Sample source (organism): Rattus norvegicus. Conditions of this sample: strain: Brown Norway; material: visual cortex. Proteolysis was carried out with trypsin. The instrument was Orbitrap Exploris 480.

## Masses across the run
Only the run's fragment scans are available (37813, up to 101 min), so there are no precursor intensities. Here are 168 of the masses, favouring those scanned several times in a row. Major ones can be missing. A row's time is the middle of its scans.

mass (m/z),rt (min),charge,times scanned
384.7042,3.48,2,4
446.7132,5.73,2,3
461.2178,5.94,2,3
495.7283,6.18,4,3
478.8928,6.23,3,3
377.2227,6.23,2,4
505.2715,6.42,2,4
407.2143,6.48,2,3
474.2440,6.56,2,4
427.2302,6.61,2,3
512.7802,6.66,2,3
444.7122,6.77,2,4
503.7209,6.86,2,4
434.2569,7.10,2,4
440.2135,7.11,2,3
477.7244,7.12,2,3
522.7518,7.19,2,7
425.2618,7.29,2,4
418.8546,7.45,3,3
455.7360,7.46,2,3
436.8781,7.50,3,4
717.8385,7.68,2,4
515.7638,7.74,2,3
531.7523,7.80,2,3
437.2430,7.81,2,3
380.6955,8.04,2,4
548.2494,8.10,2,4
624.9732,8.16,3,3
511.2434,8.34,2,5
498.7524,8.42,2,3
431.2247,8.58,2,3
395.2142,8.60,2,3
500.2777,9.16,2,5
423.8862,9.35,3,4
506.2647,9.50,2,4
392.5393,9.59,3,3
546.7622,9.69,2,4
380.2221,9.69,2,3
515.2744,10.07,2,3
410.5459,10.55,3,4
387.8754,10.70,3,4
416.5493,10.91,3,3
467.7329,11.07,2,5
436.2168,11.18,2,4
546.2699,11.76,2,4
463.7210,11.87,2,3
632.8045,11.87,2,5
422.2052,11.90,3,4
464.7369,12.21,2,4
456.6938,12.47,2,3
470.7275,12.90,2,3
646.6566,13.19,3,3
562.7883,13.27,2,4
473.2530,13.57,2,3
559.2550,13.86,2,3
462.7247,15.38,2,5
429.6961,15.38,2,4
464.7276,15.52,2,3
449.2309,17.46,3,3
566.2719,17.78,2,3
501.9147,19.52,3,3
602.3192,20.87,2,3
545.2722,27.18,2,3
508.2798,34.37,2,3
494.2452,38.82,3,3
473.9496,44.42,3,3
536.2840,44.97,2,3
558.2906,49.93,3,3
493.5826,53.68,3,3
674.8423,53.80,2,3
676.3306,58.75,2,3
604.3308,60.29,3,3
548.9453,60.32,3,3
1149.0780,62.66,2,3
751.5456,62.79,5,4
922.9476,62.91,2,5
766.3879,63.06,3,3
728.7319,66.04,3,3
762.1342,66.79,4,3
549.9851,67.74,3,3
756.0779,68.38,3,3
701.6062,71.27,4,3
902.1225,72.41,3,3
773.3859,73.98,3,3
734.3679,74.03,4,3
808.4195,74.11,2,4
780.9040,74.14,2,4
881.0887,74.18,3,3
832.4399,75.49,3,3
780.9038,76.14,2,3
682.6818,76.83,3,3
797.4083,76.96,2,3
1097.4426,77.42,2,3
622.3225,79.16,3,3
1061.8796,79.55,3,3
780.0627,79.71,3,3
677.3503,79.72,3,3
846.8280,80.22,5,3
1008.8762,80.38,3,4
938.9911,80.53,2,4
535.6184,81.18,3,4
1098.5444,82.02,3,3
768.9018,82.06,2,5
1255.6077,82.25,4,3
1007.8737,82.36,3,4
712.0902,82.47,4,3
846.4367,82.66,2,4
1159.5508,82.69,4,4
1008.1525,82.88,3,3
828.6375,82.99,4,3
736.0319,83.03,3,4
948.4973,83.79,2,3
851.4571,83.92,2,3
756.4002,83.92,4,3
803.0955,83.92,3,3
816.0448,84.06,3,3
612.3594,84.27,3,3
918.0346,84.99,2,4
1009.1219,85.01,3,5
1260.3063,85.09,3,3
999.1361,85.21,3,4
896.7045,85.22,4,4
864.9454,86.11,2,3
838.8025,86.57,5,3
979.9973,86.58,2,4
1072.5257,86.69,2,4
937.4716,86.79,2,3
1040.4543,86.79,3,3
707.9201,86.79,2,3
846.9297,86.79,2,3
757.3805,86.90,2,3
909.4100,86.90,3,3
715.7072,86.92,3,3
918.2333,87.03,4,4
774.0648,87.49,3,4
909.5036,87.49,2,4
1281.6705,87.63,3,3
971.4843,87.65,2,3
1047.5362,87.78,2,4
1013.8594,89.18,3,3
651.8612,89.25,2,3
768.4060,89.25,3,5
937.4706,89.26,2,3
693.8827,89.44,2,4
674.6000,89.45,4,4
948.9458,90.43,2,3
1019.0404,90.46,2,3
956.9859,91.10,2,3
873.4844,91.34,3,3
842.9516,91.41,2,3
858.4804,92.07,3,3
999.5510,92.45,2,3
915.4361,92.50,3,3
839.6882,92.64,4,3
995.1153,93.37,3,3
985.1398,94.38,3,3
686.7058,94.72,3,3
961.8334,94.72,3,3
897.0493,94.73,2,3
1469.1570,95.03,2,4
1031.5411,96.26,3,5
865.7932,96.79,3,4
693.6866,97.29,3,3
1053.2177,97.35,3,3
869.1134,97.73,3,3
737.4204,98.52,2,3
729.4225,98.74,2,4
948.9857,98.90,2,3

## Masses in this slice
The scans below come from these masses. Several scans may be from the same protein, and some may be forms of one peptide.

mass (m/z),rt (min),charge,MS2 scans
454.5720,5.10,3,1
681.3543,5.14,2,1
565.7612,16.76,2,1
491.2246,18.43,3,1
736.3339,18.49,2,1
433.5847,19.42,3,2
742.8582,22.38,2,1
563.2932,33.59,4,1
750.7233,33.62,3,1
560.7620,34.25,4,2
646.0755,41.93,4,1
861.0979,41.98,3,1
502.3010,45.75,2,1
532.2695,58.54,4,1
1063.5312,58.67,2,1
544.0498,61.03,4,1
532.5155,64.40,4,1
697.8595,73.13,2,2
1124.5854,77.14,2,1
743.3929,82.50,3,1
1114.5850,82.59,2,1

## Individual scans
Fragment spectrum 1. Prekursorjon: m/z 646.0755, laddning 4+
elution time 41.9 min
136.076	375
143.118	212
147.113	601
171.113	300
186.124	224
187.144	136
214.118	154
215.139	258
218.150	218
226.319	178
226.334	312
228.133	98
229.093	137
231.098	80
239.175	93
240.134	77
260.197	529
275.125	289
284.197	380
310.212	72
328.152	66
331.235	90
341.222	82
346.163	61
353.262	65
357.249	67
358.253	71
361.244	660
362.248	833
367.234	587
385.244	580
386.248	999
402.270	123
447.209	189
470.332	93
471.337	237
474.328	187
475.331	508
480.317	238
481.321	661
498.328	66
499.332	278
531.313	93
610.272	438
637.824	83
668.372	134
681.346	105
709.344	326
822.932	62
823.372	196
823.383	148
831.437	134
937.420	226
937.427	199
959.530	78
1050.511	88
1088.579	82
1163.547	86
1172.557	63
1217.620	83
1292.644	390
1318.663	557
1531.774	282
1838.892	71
Fragment assignments: 147.11 (y1 +K), 218.15 (y2 +A), 331.24 (y3 +L), 402.27 (y4 +A), 531.31 (y5 +E), 668.37 (y6 +H), 831.44 (y7 +Y), 959.53 (y8 +K), 1088.58 (y9 +E), 1217.62 (y10 +E), 1318.66 (y11 +T), 1531.77 (y13 +NV), 822.93 (y14(2+) +L), 275.13 (b2 +HH), 346.16 (b3 +A), 447.21 (b4 +T), 610.27 (b5 +Y), 709.34 (b6 +V), 823.38 (b7 +N), 937.43 (b8 +N), 1050.51 (b9 +L), 385.24 (y4-NH3), 328.15 (b3-H2O), 681.35 (a6), 136.08 (Imm-Y)
Peptide: HHATYVNNLNVTEEKYHEALAK
Reliability: 0.99
Lower-ranked matches: none
Source protein: Superoxide dismutase [Mn], mitochondrial (Sod2, P07895)

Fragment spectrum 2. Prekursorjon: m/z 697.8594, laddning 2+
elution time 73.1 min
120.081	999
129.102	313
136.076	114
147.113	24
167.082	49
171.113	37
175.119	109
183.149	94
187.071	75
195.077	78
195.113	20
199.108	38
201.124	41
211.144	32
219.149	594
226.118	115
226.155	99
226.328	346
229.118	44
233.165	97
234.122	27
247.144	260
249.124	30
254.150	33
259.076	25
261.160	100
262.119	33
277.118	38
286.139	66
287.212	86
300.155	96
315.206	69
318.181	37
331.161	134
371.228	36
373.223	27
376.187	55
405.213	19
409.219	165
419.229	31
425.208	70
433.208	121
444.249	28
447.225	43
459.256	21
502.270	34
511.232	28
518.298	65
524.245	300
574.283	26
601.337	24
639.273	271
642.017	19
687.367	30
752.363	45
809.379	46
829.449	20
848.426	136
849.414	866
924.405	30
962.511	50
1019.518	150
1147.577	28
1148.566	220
Fragment assignments: none
Peptide: no peptide assigned

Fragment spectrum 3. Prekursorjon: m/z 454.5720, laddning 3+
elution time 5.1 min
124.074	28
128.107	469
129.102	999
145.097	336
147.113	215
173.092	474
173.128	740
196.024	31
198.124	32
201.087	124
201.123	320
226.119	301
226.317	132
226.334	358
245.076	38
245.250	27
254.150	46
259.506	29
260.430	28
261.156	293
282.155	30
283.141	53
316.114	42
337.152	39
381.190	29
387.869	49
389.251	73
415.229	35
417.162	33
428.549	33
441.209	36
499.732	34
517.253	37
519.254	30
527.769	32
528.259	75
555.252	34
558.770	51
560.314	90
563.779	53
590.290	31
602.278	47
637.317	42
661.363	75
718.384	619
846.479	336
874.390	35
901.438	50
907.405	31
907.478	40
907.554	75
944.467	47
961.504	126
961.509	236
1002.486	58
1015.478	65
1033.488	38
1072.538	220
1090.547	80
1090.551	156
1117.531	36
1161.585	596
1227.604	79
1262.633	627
Fragment assignments: 147.11 (y1 +K), 261.16 (y2 +N), 389.25 (y3 +K), 560.31 (y5 +GN), 661.36 (y6 +T), 718.38 (y7 +G), 846.48 (y8 +K), 961.50 (y9 +D), 1090.55 (y10 +E), 1161.59 (y11 +A), 387.87 (y11(3+)), 1262.63 (y12 +T), 201.12 (b2 +VT), 129.10 (y1-H2O), 415.23 (y8-NH3(2+)), 1072.54 (y10-H2O), 254.15 (b3-H2O), 173.13 (a2), 145.10 (internal TA-CO), 173.09 (internal TA), 201.09 (internal AE), 245.08 (internal ED), 316.11 (internal AED), 417.16 (internal TAED)
Peptide: VTAEDKGTGNKNK
Reliability: 0.99
Lower-ranked matches: none
Source protein: Endoplasmic reticulum chaperone BiP (Hspa5, P06761)

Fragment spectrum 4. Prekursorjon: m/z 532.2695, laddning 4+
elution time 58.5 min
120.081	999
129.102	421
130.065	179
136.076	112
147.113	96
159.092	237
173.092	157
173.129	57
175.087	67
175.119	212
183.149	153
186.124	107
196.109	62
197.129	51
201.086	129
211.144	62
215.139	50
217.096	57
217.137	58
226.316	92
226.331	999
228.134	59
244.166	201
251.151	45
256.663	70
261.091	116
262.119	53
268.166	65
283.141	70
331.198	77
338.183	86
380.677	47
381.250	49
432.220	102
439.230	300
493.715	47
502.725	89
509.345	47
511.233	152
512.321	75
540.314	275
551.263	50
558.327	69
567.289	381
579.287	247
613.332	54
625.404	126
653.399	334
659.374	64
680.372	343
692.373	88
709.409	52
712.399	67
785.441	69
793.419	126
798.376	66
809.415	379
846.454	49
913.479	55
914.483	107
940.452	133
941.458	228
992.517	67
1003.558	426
Fragment assignments: 147.11 (y1 +K), 244.17 (y2 +P), 331.20 (y3 +S), 558.33 (y5 +NL), 659.37 (y6 +T), 992.52 (y8 +FW), 262.12 (b2 +FN), 511.23 (b10(2+)), 129.10 (y1-H2O), 540.31 (y5-H2O), 502.73 (b10-NH3(2+)), 120.08 (Imm-F), 159.09 (Imm-W)
Peptide: FNGGGHINHSIFWTNLSPK
Reliability: 0.90
Lower-ranked matches: none
Source protein: Superoxide dismutase [Mn], mitochondrial (Sod2, P07895)
Probable second peptide in the scan: SGKGPILMELQTYR/3 at m/z 531.62, with 175.12 (y1), 338.18 (y2), 439.23 (y3), 567.29 (y4), 653.40 (b7), 680.37 (y5), 809.42 (y6), 913.48 (b9), 940.45 (y7)

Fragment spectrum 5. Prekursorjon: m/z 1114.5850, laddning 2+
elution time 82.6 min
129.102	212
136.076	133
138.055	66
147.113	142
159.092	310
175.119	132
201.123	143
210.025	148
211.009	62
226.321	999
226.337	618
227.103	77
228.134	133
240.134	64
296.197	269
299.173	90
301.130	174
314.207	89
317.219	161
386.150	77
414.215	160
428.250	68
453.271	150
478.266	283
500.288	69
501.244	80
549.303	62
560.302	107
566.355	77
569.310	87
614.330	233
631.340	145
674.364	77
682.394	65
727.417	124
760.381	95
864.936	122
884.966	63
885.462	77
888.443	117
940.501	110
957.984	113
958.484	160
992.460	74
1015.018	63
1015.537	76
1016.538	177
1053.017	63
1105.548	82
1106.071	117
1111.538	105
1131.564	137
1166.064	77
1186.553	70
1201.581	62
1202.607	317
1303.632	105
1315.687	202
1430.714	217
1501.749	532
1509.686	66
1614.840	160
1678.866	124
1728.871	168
Fragment assignments: 147.11 (y1 +K), 317.22 (y3 +GL), 560.30 (y5 +NE), 631.34 (y6 +A), 760.38 (y7 +E), 888.44 (y8 +Q), 1016.54 (y9 +K), 1131.56 (y10 +D), 1202.61 (y11 +A), 1315.69 (y12 +I), 1430.71 (y13 +D), 1501.75 (y14 +A), 1614.84 (y15 +I), 1728.87 (y16 +N), 864.94 (y16(2+)), 957.98 (y17(2+) +W), 201.12 (b2 +LS), 314.21 (b3 +I), 500.29 (b4 +W), 614.33 (b5 +N), 727.42 (b6 +I), 129.10 (y1-H2O), 428.25 (y4-H2O), 296.20 (b3-H2O), 1106.07 (parent-NH3(2+)), 228.13 (internal NI), 299.17 (internal NIA), 301.13 (internal WN), 414.22 (internal IWN), 501.24 (internal SIWN), 159.09 (Imm-W), 958.48 (y17(2+) M+1)
Peptide: LSIWNIADIADKQEANEGLK
Reliability: 0.99
Lower-ranked matches: none
Source protein: WD repeat-containing protein 7 (Wdr7, Q9ERH3)

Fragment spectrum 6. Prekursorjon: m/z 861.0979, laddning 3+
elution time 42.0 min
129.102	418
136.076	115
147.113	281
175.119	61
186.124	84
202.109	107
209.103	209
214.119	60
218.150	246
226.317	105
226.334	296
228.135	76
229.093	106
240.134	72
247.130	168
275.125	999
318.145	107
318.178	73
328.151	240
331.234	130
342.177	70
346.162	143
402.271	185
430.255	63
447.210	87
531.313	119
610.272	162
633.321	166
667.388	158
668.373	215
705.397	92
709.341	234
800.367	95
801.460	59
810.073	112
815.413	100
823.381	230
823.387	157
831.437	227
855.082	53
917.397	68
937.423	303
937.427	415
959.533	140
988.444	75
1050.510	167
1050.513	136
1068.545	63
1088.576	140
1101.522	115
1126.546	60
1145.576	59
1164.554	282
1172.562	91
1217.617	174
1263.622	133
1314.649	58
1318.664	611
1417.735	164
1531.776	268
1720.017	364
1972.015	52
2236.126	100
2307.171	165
The same neutral mass as scan 1, in a different charge state and at about the same time. Shared peaks include that scan's y5, y6, y7, y8, y9, y10, y11 and y13.
Fragment assignments: 147.11 (y1 +K), 218.15 (y2 +A), 331.23 (y3 +L), 402.27 (y4 +A), 531.31 (y5 +E), 668.37 (y6 +H), 831.44 (y7 +Y), 959.53 (y8 +K), 1088.58 (y9 +E), 1217.62 (y10 +E), 1318.66 (y11 +T), 1417.74 (y12 +V), 1531.78 (y13 +N), 1972.02 (y17), 2236.13 (y19 +TY), 2307.17 (y20 +A), 815.41 (y21(3+) +H), 275.13 (b2 +HH), 346.16 (b3 +A), 447.21 (b4 +T), 610.27 (b5 +Y), 709.34 (b6 +V), 823.39 (b7 +N), 937.43 (b8 +N), 1050.51 (b9 +L), 1164.55 (b10 +N), 1263.62 (b11 +V), 129.10 (y1-H2O), 1145.58 (y20-NH3(2+)), 328.15 (b3-H2O), 247.13 (a2), 186.12 (internal VN-CO), 209.10 (internal HA), 214.12 (internal VN), 228.14 (internal NL), 229.09 (internal NN), 342.18 (internal NNL), 136.08 (Imm-Y)
Peptide: HHATYVNNLNVTEEKYHEALAK
Reliability: 0.99
Lower-ranked matches: none
Source protein: Superoxide dismutase [Mn], mitochondrial (Sod2, P07895)

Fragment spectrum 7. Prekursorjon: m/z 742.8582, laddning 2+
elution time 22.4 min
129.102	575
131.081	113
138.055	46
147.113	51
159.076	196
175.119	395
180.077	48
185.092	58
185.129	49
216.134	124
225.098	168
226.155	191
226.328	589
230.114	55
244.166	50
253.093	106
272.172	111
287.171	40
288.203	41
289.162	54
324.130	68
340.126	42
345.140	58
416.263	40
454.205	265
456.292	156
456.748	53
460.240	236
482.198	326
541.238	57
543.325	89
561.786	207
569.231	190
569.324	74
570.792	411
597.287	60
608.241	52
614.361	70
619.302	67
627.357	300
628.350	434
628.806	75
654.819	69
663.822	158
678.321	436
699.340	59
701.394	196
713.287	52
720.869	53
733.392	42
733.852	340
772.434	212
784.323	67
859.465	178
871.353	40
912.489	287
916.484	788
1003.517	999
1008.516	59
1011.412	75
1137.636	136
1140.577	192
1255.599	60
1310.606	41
Fragment assignments: 175.12 (y1 +R), 288.20 (y2 +L), 456.29 (y4 +PA), 543.33 (y5 +S), 614.36 (y6 +A), 701.39 (y7 +S), 772.43 (y8 +A), 859.47 (y9 +S), 916.48 (y10 +G), 1003.52 (y11 +S), 1140.58 (y12 +H), 570.79 (y12(2+)), 1255.60 (y13 +D), 663.82 (y14(2+) +A), 699.34 (y15(2+) +A), 159.08 (b2 +SA), 230.11 (b3 +A), 345.14 (b4 +D), 482.20 (b5 +H), 569.23 (b6 +S), 713.29 (b8 +GS), 784.32 (b9 +A), 871.35 (b10 +S), 1310.61 (b15), 561.79 (y12-H2O(2+)), 619.30 (y13-H2O(2+)), 654.82 (y14-H2O(2+)), 608.24 (b7-H2O), 1011.41 (b12-H2O), 131.08 (a2), 454.21 (a5), 541.24 (a6), 733.85 (parent-H2O(2+)), 185.09 (internal SP), 185.13 (internal AL), 225.10 (internal HS), 253.09 (internal DH), 324.13 (internal ADH), 340.13 (internal DHS)
Peptide: SAADHSGSASASPALR
Reliability: 0.99
Lower-ranked matches: none
Source protein: WD repeat-containing protein 7 (Wdr7, Q9ERH3)

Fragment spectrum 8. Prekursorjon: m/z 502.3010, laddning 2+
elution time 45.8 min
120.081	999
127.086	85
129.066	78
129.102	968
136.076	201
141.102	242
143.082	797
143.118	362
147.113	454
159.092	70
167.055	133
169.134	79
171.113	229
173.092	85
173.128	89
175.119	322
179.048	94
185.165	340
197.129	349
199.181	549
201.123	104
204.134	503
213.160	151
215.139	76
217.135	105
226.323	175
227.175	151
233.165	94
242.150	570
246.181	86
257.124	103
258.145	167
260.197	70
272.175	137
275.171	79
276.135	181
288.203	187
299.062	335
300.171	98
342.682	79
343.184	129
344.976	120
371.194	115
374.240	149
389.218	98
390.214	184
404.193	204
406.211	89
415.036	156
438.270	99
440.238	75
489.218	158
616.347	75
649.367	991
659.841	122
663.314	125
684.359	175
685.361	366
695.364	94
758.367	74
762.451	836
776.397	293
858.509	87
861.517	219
Fragment assignments: 147.11 (y1 +K), 246.18 (y2 +V), 374.24 (y3 +Q), 649.37 (y5 +FQ), 762.45 (y6 +L), 861.52 (y7 +V), 143.08 (b2 +AA), 242.15 (b3 +V), 129.10 (y1-H2O), 389.22 (internal LFQ), 404.19 (internal FQQ), 120.08 (Imm-F)
Peptide: AAVLFQQVK
Reliability: 0.99
Lower-ranked matches: none
Source protein: WD repeat-containing protein 7 (Wdr7, Q9ERH3)

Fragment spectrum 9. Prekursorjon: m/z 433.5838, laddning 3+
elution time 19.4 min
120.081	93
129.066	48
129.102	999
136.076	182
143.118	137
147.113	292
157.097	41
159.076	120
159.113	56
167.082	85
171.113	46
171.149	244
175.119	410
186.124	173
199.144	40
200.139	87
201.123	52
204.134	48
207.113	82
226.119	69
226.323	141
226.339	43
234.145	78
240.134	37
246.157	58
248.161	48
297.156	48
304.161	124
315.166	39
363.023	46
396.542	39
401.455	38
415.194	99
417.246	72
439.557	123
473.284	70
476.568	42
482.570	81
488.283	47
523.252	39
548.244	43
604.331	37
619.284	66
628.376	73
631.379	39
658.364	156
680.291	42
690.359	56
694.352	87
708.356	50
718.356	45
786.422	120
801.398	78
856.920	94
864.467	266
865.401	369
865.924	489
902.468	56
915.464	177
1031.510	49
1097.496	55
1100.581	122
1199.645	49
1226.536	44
Fragment assignments: none
Peptide: no peptide assigned

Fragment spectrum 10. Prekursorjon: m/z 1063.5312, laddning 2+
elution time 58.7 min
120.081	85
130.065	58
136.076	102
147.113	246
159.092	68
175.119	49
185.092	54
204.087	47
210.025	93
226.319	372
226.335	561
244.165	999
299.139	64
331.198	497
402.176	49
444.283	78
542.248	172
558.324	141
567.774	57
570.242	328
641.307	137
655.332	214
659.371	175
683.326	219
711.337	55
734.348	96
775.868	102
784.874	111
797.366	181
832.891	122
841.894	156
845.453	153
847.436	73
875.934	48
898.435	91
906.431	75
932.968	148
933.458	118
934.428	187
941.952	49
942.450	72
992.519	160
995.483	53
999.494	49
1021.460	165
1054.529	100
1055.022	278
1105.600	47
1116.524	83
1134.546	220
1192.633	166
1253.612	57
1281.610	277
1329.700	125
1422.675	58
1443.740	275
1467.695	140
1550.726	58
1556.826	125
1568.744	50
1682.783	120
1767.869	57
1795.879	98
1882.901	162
Same neutral mass as scan 4, in a different charge state and at about the same time. Recurring here: scan 4's y1, y2, y3, y5, y6 and y8.
Fragment assignments: 147.11 (y1 +K), 244.17 (y2 +P), 331.20 (y3 +S), 444.28 (y4 +L), 558.32 (y5 +N), 659.37 (y6 +T), 845.45 (y7 +W), 992.52 (y8 +F), 1105.60 (y9 +I), 1192.63 (y10 +S), 1329.70 (y11 +H), 1443.74 (y12 +N), 1556.83 (y13 +I), 847.44 (y14(2+) +H), 932.97 (y17(2+) +GGG), 570.24 (b6), 683.33 (b7 +I), 797.37 (b8 +N), 934.43 (b9 +H), 1021.46 (b10 +S), 1134.55 (b11 +I), 567.77 (b11(2+)), 1281.61 (b12 +F), 641.31 (b12(2+)), 1467.70 (b13 +W), 734.35 (b13(2+)), 1568.74 (b14 +T), 784.87 (b14(2+)), 1682.78 (b15 +N), 841.89 (b15(2+)), 1795.88 (b16 +L), 898.44 (b16(2+)), 1882.90 (b17 +S), 941.95 (b17(2+)), 1116.52 (b11-H2O), 1550.73 (b14-H2O), 775.87 (b14-H2O(2+)), 832.89 (b15-H2O(2+)), 542.25 (a6), 655.33 (a7), 906.43 (a9), 1253.61 (a12), 1767.87 (a16), 1054.53 (parent-H2O(2+)), 1055.02 (parent-NH3(2+)), 185.09 (internal SP), 402.18 (internal WTN), 120.08 (Imm-F), 159.09 (Imm-W), 942.45 (b17(2+) M+1)
Peptide: FNGGGHINHSIFWTNLSPK
Reliability: 0.99
Lower-ranked matches: none
Source protein: Superoxide dismutase [Mn], mitochondrial (Sod2, P07895)

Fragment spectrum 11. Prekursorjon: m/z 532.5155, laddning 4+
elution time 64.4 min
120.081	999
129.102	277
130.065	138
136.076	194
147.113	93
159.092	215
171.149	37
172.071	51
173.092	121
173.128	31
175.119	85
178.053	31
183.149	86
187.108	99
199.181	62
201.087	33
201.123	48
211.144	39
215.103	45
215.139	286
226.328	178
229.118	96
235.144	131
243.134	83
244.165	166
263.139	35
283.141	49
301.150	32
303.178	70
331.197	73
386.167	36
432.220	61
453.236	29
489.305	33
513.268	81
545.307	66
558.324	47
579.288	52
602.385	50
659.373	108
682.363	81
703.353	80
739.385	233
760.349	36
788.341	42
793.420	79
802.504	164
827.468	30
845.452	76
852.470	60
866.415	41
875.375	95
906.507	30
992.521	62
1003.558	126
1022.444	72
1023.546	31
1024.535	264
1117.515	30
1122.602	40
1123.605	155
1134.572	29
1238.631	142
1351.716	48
Relative to scan 4, the neutral mass is about 0.98 Da heavier. Recurring here: scan 4's y1, y2, y3, y5, y6 and y8.
Fragment assignments: 147.11 (y1 +K), 244.17 (y2 +P), 331.20 (y3 +S), 558.32 (y5 +NL), 659.37 (y6 +T), 845.45 (y7 +W), 992.52 (y8 +F), 1022.44 (b10), 129.10 (y1-H2O), 1117.52 (b11-H2O), 172.07 (internal GGG), 120.08 (Imm-F), 159.09 (Imm-W)
Peptide: FN[Deamidated]GGGHINHSIFWTNLSPK
Reliability: 0.80
Lower-ranked matches: FNGGGHIN[Deamidated]HSIFWTNLSPK [0.05]
The peaks do not settle the modification site.
Source protein: Superoxide dismutase [Mn], mitochondrial (Sod2, P07895)

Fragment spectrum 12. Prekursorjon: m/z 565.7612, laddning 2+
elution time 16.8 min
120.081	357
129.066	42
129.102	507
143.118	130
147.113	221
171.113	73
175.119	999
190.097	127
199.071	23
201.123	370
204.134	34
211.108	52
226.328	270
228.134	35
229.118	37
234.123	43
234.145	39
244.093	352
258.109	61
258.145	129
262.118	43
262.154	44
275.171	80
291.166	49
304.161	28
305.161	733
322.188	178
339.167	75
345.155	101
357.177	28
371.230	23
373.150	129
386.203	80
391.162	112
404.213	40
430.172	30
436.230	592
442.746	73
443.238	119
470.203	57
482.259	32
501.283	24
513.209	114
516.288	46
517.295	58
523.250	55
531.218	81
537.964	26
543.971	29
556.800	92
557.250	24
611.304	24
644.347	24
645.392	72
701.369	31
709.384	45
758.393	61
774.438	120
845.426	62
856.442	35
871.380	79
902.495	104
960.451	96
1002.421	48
Fragment assignments: 175.12 (y1 +R), 304.16 (y2 +E), 871.38 (y7), 1002.42 (y8 +M), 557.25 (parent-NH3(2+))
Peptide: KMSTSYEER
Reliability: 0.90
Lower-ranked matches: none
Source protein: WD repeat-containing protein 7 (Wdr7, Q9ERH3)

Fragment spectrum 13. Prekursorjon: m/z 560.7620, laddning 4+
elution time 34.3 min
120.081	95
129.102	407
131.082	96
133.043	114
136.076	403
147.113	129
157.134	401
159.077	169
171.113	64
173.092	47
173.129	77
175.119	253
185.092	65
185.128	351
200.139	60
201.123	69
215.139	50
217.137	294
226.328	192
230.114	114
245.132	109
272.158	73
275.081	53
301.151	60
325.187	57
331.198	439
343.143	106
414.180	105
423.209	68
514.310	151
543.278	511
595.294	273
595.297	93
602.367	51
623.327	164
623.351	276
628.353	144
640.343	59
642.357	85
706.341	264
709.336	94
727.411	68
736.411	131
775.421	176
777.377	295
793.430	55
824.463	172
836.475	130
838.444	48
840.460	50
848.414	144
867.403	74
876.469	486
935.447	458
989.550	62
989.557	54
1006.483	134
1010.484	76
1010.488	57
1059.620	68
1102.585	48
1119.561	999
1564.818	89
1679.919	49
Fragment assignments: 175.12 (y1 +R), 595.29 (y5), 709.34 (y6 +N), 867.40 (y8 +SA), 423.21 (b3 +RHE), 623.33 (b5 +VT), 736.41 (b6 +I), 1010.48 (b8 +C[Carbamidomethyl]N), 133.04 (Imm-C(cam)), 136.08 (Imm-Y)
Peptide: RHEVTIC[Carbamidomethyl]NYEASANPADHR
Reliability: 0.90
Lower-ranked matches: none
Source protein: PITH domain-containing protein 1 (Pithd1, A0A8I6AJ04)
Probable second peptide in the scan: LASAAYPDPSK/2 at m/z 560.29, with 147.11 (y1), 185.13 (b2), 272.16 (b3), 331.20 (y3), 543.28 (y5), 706.34 (y6), 777.38 (y7), 848.41 (y8), 935.45 (y9), 1006.48 (y10)

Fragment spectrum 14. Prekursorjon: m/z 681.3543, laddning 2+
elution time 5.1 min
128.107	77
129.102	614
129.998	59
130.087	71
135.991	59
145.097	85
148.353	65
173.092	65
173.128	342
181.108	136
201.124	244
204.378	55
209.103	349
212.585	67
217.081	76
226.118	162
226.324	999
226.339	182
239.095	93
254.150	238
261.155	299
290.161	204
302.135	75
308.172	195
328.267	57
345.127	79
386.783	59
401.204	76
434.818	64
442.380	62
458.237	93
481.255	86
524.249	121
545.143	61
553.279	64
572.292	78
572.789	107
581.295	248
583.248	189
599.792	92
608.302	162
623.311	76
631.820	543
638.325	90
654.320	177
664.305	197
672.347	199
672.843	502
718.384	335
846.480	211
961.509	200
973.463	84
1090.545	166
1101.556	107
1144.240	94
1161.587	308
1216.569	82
Same neutral mass as scan 3, at another charge and at about the same time. The peaks in common include that scan's b2, y2, y7, y8, y9, y10 and y11.
Fragment assignments: 261.16 (y2 +NK), 718.38 (y7), 846.48 (y8 +K), 961.51 (y9 +D), 481.26 (y9(2+)), 1090.55 (y10 +E), 1161.59 (y11 +A), 581.30 (y11(2+)), 631.82 (y12(2+) +T), 201.12 (b2 +VT), 401.20 (b4 +AE), 973.46 (b10), 1101.56 (b11 +K), 608.30 (b12(2+) +N), 129.10 (y1-H2O), 130.09 (y1-NH3), 572.29 (y11-H2O(2+)), 572.79 (y11-NH3(2+)), 623.31 (y12-NH3(2+)), 254.15 (b3-H2O), 599.79 (b12-NH3(2+)), 173.13 (a2), 672.35 (parent-H2O(2+)), 672.84 (parent-NH3(2+)), 145.10 (internal TA-CO), 173.09 (internal TA), 302.14 (internal TAE)
Peptide: VTAEDKGTGNKNK
Reliability: 0.99
Lower-ranked matches: none
Source protein: Endoplasmic reticulum chaperone BiP (Hspa5, P06761)

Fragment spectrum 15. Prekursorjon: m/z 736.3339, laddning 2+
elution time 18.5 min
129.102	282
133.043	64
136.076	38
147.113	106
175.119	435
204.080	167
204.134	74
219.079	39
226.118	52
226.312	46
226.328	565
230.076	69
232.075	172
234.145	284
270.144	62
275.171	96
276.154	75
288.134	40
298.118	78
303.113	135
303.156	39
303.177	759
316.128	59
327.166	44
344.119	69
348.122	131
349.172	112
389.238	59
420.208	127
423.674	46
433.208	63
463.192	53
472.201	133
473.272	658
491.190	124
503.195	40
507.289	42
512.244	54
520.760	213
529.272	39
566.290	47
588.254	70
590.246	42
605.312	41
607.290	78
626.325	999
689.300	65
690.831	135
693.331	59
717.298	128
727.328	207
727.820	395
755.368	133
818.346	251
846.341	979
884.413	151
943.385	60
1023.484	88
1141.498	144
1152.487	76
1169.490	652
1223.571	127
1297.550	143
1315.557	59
Fragment assignments: 175.12 (y1 +R), 303.18 (y2 +Q), 529.27 (y4 +PE), 626.33 (y5 +P), 755.37 (y6 +E), 884.41 (y7 +E), 520.76 (y8(2+) +R), 232.08 (b2 +C[Carbamidomethyl]A), 303.11 (b3 +A), 588.25 (b5 +ER), 717.30 (b6 +E), 846.34 (b7 +E), 423.67 (b7(2+)), 943.39 (b8 +P), 472.20 (b8(2+)), 1169.49 (b10 +PE), 1297.55 (b11 +Q), 512.24 (y4-NH3), 1023.48 (y8-NH3), 1223.57 (y10-NH3), 463.19 (b8-H2O(2+)), 133.04 (a1), 204.08 (a2), 689.30 (a6), 818.35 (a7), 1141.50 (a10), 727.33 (parent-H2O(2+)), 727.82 (parent-NH3(2+))
Peptide: C[Carbamidomethyl]AAEREEPPEQR
Reliability: 0.99
Lower-ranked matches: none
Source protein: PITH domain-containing protein 1 (Pithd1, A0A8I6AJ04)

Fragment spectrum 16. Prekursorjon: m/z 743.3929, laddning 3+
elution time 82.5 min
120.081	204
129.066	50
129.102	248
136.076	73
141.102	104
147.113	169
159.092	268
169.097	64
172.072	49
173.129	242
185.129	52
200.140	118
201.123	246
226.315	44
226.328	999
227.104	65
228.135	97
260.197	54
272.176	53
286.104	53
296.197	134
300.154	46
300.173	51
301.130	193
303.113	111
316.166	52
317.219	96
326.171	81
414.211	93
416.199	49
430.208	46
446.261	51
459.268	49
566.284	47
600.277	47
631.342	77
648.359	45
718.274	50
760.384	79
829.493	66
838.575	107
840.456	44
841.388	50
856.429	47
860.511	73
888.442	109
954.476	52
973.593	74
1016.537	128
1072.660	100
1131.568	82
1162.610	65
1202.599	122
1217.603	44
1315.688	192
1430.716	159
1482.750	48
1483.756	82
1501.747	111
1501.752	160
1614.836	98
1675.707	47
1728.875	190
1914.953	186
The same neutral mass as scan 5, at another charge and at about the same time. Shared peaks include that scan's y9, y10, y11, y12, y13, y14, y15 and y16.
Fragment assignments: 147.11 (y1 +K), 260.20 (y2 +L), 317.22 (y3 +G), 446.26 (y4 +E), 631.34 (y6 +AN), 760.38 (y7 +E), 888.44 (y8 +Q), 1016.54 (y9 +K), 1131.57 (y10 +D), 566.28 (y10(2+)), 1202.60 (y11 +A), 1315.69 (y12 +I), 1430.72 (y13 +D), 1501.75 (y14 +A), 1614.84 (y15 +I), 1728.88 (y16 +N), 1914.95 (y17 +W), 201.12 (b2 +LS), 129.10 (y1-H2O), 856.43 (y16-NH3(2+)), 296.20 (b3-H2O), 173.13 (a2), 185.13 (internal IA), 200.14 (internal NI-CO), 228.14 (internal NI), 272.18 (internal IW-CO), 300.15 (internal IAD), 300.17 (internal IW), 301.13 (internal WN), 414.21 (internal IWN), 159.09 (Imm-W)
Peptide: LSIWNIADIADKQEANEGLK
Reliability: 0.99
Lower-ranked matches: none
Source protein: WD repeat-containing protein 7 (Wdr7, Q9ERH3)

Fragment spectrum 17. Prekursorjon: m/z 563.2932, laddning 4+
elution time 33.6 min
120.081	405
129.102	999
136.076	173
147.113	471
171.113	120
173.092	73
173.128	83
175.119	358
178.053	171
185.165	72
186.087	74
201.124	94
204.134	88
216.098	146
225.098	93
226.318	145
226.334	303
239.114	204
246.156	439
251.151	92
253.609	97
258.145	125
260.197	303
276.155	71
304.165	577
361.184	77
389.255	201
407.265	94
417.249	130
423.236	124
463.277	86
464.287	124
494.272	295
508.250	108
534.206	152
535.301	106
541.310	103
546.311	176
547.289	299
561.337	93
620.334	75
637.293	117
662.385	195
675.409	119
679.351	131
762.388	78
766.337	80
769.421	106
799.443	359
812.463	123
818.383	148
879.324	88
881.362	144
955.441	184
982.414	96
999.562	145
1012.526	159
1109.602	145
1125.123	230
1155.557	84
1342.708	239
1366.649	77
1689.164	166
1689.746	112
Fragment assignments: 175.12 (y1 +R), 246.16 (y2 +A), 561.34 (y5 +TTL), 662.39 (y6 +T), 799.44 (y7 +H), 999.56 (y9 +SI), 1342.71 (y12 +SQQ), 239.11 (b2 +HT), 423.24 (b4 +AL), 494.27 (b5 +A), 679.35 (b7 +AN), 1109.60 (y10-H2O), 762.39 (b8-H2O)
Peptide: HTALAANTQSQQSIHTTTLAR
Reliability: 0.99
Lower-ranked matches: none
Source protein: WD repeat-containing protein 7 (Wdr7, Q9ERH3)

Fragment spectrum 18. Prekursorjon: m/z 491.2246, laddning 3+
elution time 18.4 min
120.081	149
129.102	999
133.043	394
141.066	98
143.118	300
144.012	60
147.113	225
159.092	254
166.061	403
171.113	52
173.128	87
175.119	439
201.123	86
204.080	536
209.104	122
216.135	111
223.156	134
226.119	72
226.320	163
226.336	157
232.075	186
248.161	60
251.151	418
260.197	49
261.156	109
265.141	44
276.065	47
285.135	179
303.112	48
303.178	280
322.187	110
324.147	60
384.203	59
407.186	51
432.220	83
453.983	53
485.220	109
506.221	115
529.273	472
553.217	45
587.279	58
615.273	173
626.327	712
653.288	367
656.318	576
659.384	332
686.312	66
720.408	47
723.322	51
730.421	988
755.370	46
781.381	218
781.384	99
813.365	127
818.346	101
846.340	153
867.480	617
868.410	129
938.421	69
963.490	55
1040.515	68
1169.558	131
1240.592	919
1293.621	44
The same neutral mass as scan 15, in a different charge state and at about the same time. The peaks in common include that scan's b2, b3, b7, y1, y2, y4, y5 and y6.
Fragment assignments: 175.12 (y1 +R), 303.18 (y2 +Q), 432.22 (y3 +E), 529.27 (y4 +P), 265.14 (y4(2+)), 626.33 (y5 +P), 755.37 (y6 +E), 1040.52 (y8 +RE), 1169.56 (y9 +E), 1240.59 (y10 +A), 656.32 (y11(2+) +A), 232.08 (b2 +C[Carbamidomethyl]A), 303.11 (b3 +A), 846.34 (b7), 1293.62 (y11-H2O), 133.04 (a1), 204.08 (a2), 818.35 (a7), 485.22 (parent-H2O(3+))
Peptide: C[Carbamidomethyl]AAEREEPPEQR
Reliability: 0.99
Lower-ranked matches: none
Source protein: PITH domain-containing protein 1 (Pithd1, A0A8I6AJ04)
Probable second peptide in the scan: IHASQAVVR/2 at m/z 490.78, with 251.15 (b2), 322.19 (b3), 659.38 (y6), 730.42 (y7), 867.48 (y8)

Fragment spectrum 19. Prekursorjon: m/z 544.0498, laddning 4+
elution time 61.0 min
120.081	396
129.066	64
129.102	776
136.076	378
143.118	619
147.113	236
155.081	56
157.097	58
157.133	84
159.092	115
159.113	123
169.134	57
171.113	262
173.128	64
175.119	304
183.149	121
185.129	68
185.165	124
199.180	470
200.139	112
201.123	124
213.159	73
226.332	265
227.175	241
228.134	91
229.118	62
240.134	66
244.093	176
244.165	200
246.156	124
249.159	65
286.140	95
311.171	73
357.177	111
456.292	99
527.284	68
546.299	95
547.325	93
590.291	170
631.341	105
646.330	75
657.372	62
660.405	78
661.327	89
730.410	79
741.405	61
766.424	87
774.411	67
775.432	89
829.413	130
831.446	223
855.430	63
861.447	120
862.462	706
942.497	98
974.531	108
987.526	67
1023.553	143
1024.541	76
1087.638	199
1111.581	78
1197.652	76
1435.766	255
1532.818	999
Fragment assignments: 175.12 (y1 +R), 546.30 (y4 +QKD), 661.33 (y5 +D), 774.41 (y6 +L), 974.53 (y8 +SL), 1111.58 (y9 +H), 1435.77 (y12 +PVQ), 1532.82 (y13 +P), 171.11 (b2 +AV), 527.28 (b5 +ENL), 143.12 (a2), 357.18 (internal ENL), 646.33 (internal PPVQHS)
Peptide: AVENLIPPVQHSLLDQKDR selected as M+1
Reliability: 0.98
Lower-ranked matches: none
Source protein: WD repeat-containing protein 7 (Wdr7, Q9ERH3)

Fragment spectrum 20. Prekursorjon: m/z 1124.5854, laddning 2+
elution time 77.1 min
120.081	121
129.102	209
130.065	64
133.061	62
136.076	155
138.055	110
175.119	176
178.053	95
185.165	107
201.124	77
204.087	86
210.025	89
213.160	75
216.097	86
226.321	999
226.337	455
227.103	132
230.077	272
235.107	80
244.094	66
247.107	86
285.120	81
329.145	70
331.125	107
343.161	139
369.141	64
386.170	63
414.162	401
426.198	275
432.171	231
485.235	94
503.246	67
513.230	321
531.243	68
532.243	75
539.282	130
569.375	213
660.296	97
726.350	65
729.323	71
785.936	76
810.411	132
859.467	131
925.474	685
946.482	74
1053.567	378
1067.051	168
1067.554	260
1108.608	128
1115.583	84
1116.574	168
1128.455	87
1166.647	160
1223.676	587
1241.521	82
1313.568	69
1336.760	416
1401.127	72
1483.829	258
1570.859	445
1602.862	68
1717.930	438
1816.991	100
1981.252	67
Fragment assignments: 925.47 (y9), 1053.57 (y10 +K), 1166.65 (y11 +L), 1223.68 (y12 +G), 1336.76 (y13 +L), 1483.83 (y14 +F), 1570.86 (y15 +S), 785.94 (y15(2+)), 1717.93 (y16 +F), 859.47 (y16(2+)), 1816.99 (y17 +V), 331.13 (b3 +ESN), 432.17 (b4 +T), 531.24 (b5 +V), 1067.05 (b20(2+)), 227.10 (y2-H2O), 810.41 (y8-H2O), 414.16 (b4-H2O), 513.23 (b5-H2O), 660.30 (b6-H2O), 503.25 (a5), 1115.58 (parent-H2O(2+)), 201.12 (internal TV), 216.10 (internal NT), 235.11 (internal FS), 120.08 (Imm-F), 1067.55 (b20(2+) M+1)
Peptide: ESNTVFSFLGLKPRPASTAEP
Reliability: 0.99
Lower-ranked matches: none
Source protein: SH3 domain-binding glutamic acid-rich-like protein (Sh3bgrl2, A0ABK0LU28)

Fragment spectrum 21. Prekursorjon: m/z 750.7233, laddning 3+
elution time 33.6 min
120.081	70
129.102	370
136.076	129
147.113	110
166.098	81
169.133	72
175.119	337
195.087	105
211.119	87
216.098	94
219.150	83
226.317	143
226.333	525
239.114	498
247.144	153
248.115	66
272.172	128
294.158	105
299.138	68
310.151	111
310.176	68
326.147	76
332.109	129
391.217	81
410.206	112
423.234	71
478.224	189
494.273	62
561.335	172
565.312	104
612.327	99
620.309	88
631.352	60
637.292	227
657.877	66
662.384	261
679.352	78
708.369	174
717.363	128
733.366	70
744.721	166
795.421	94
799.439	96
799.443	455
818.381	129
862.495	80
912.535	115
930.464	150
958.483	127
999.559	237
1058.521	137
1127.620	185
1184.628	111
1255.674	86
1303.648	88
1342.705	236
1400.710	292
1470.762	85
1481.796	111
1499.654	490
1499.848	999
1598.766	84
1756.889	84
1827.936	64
Same neutral mass as scan 17, at another charge and at about the same time. Shared peaks include that scan's b5, b7, y1, y5, y6, y7, y9 and y12.
Fragment assignments: 175.12 (y1 +R), 561.34 (y5), 662.38 (y6 +T), 799.44 (y7 +H), 912.54 (y8 +I), 999.56 (y9 +S), 1127.62 (y10 +Q), 1255.67 (y11 +Q), 1342.71 (y12 +S), 1470.76 (y13 +Q), 1756.89 (y16 +ANT), 1827.94 (y17 +A), 239.11 (b2 +HT), 310.15 (b3 +A), 423.23 (b4 +L), 494.27 (b5 +A), 565.31 (b6 +A), 679.35 (b7 +N), 391.22 (y7-H2O(2+)), 717.36 (b14-H2O(2+)), 211.12 (a2), 744.72 (parent-H2O(3+))
Peptide: HTALAANTQSQQSIHTTTLAR
Reliability: 0.99
Lower-ranked matches: none
Source protein: WD repeat-containing protein 7 (Wdr7, Q9ERH3)

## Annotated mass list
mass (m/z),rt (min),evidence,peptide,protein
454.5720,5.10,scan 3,VTAEDKGTGNKNK,Hspa5
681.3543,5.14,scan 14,VTAEDKGTGNKNK,Hspa5
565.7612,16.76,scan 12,KMSTSYEER,Wdr7
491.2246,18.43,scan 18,C[Carbamidomethyl]AAEREEPPEQR,Pithd1
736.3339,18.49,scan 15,C[Carbamidomethyl]AAEREEPPEQR,Pithd1
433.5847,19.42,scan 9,unassigned,-
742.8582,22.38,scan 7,SAADHSGSASASPALR,Wdr7
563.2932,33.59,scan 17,HTALAANTQSQQSIHTTTLAR,Wdr7
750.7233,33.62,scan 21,HTALAANTQSQQSIHTTTLAR,Wdr7
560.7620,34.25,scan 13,RHEVTIC[Carbamidomethyl]NYEASANPADHR,Pithd1
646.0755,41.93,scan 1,HHATYVNNLNVTEEKYHEALAK,Sod2
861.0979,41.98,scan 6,HHATYVNNLNVTEEKYHEALAK,Sod2
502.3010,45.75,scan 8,AAVLFQQVK,Wdr7
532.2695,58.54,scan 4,FNGGGHINHSIFWTNLSPK,Sod2
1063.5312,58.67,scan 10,FNGGGHINHSIFWTNLSPK,Sod2
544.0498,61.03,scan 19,AVENLIPPVQHSLLDQKDR selected as M+1,Wdr7
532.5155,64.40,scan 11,FN[Deamidated]GGGHINHSIFWTNLSPK (site uncertain),Sod2
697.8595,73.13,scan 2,unassigned,-
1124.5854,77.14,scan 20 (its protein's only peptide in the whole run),ESNTVFSFLGLKPRPASTAEP,Sh3bgrl2 (rests on one peptide)
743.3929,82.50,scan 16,LSIWNIADIADKQEANEGLK,Wdr7
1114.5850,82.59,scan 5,LSIWNIADIADKQEANEGLK,Wdr7

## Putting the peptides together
- Scans 1, 4, 6, 10 and 11: 2 peptides of Superoxide dismutase [Mn], mitochondrial (Sod2, P07895). These scans cover residues 54-75 and 90-108 of its 222 residues.
- Scans 5, 7, 8, 12, 16, 17, 19 and 21: 6 peptides of WD repeat-containing protein 7 (Wdr7, Q9ERH3). These scans cover residues 303-321, 353-372, 739-747, 958-973, 1110-1118 and 1279-1299 of its 1488 residues.
- Scans 13, 15 and 18: 2 peptides of PITH domain-containing protein 1 (Pithd1, A0A8I6AJ04). These scans cover residues 57-68 and 224-242 of its 254 residues.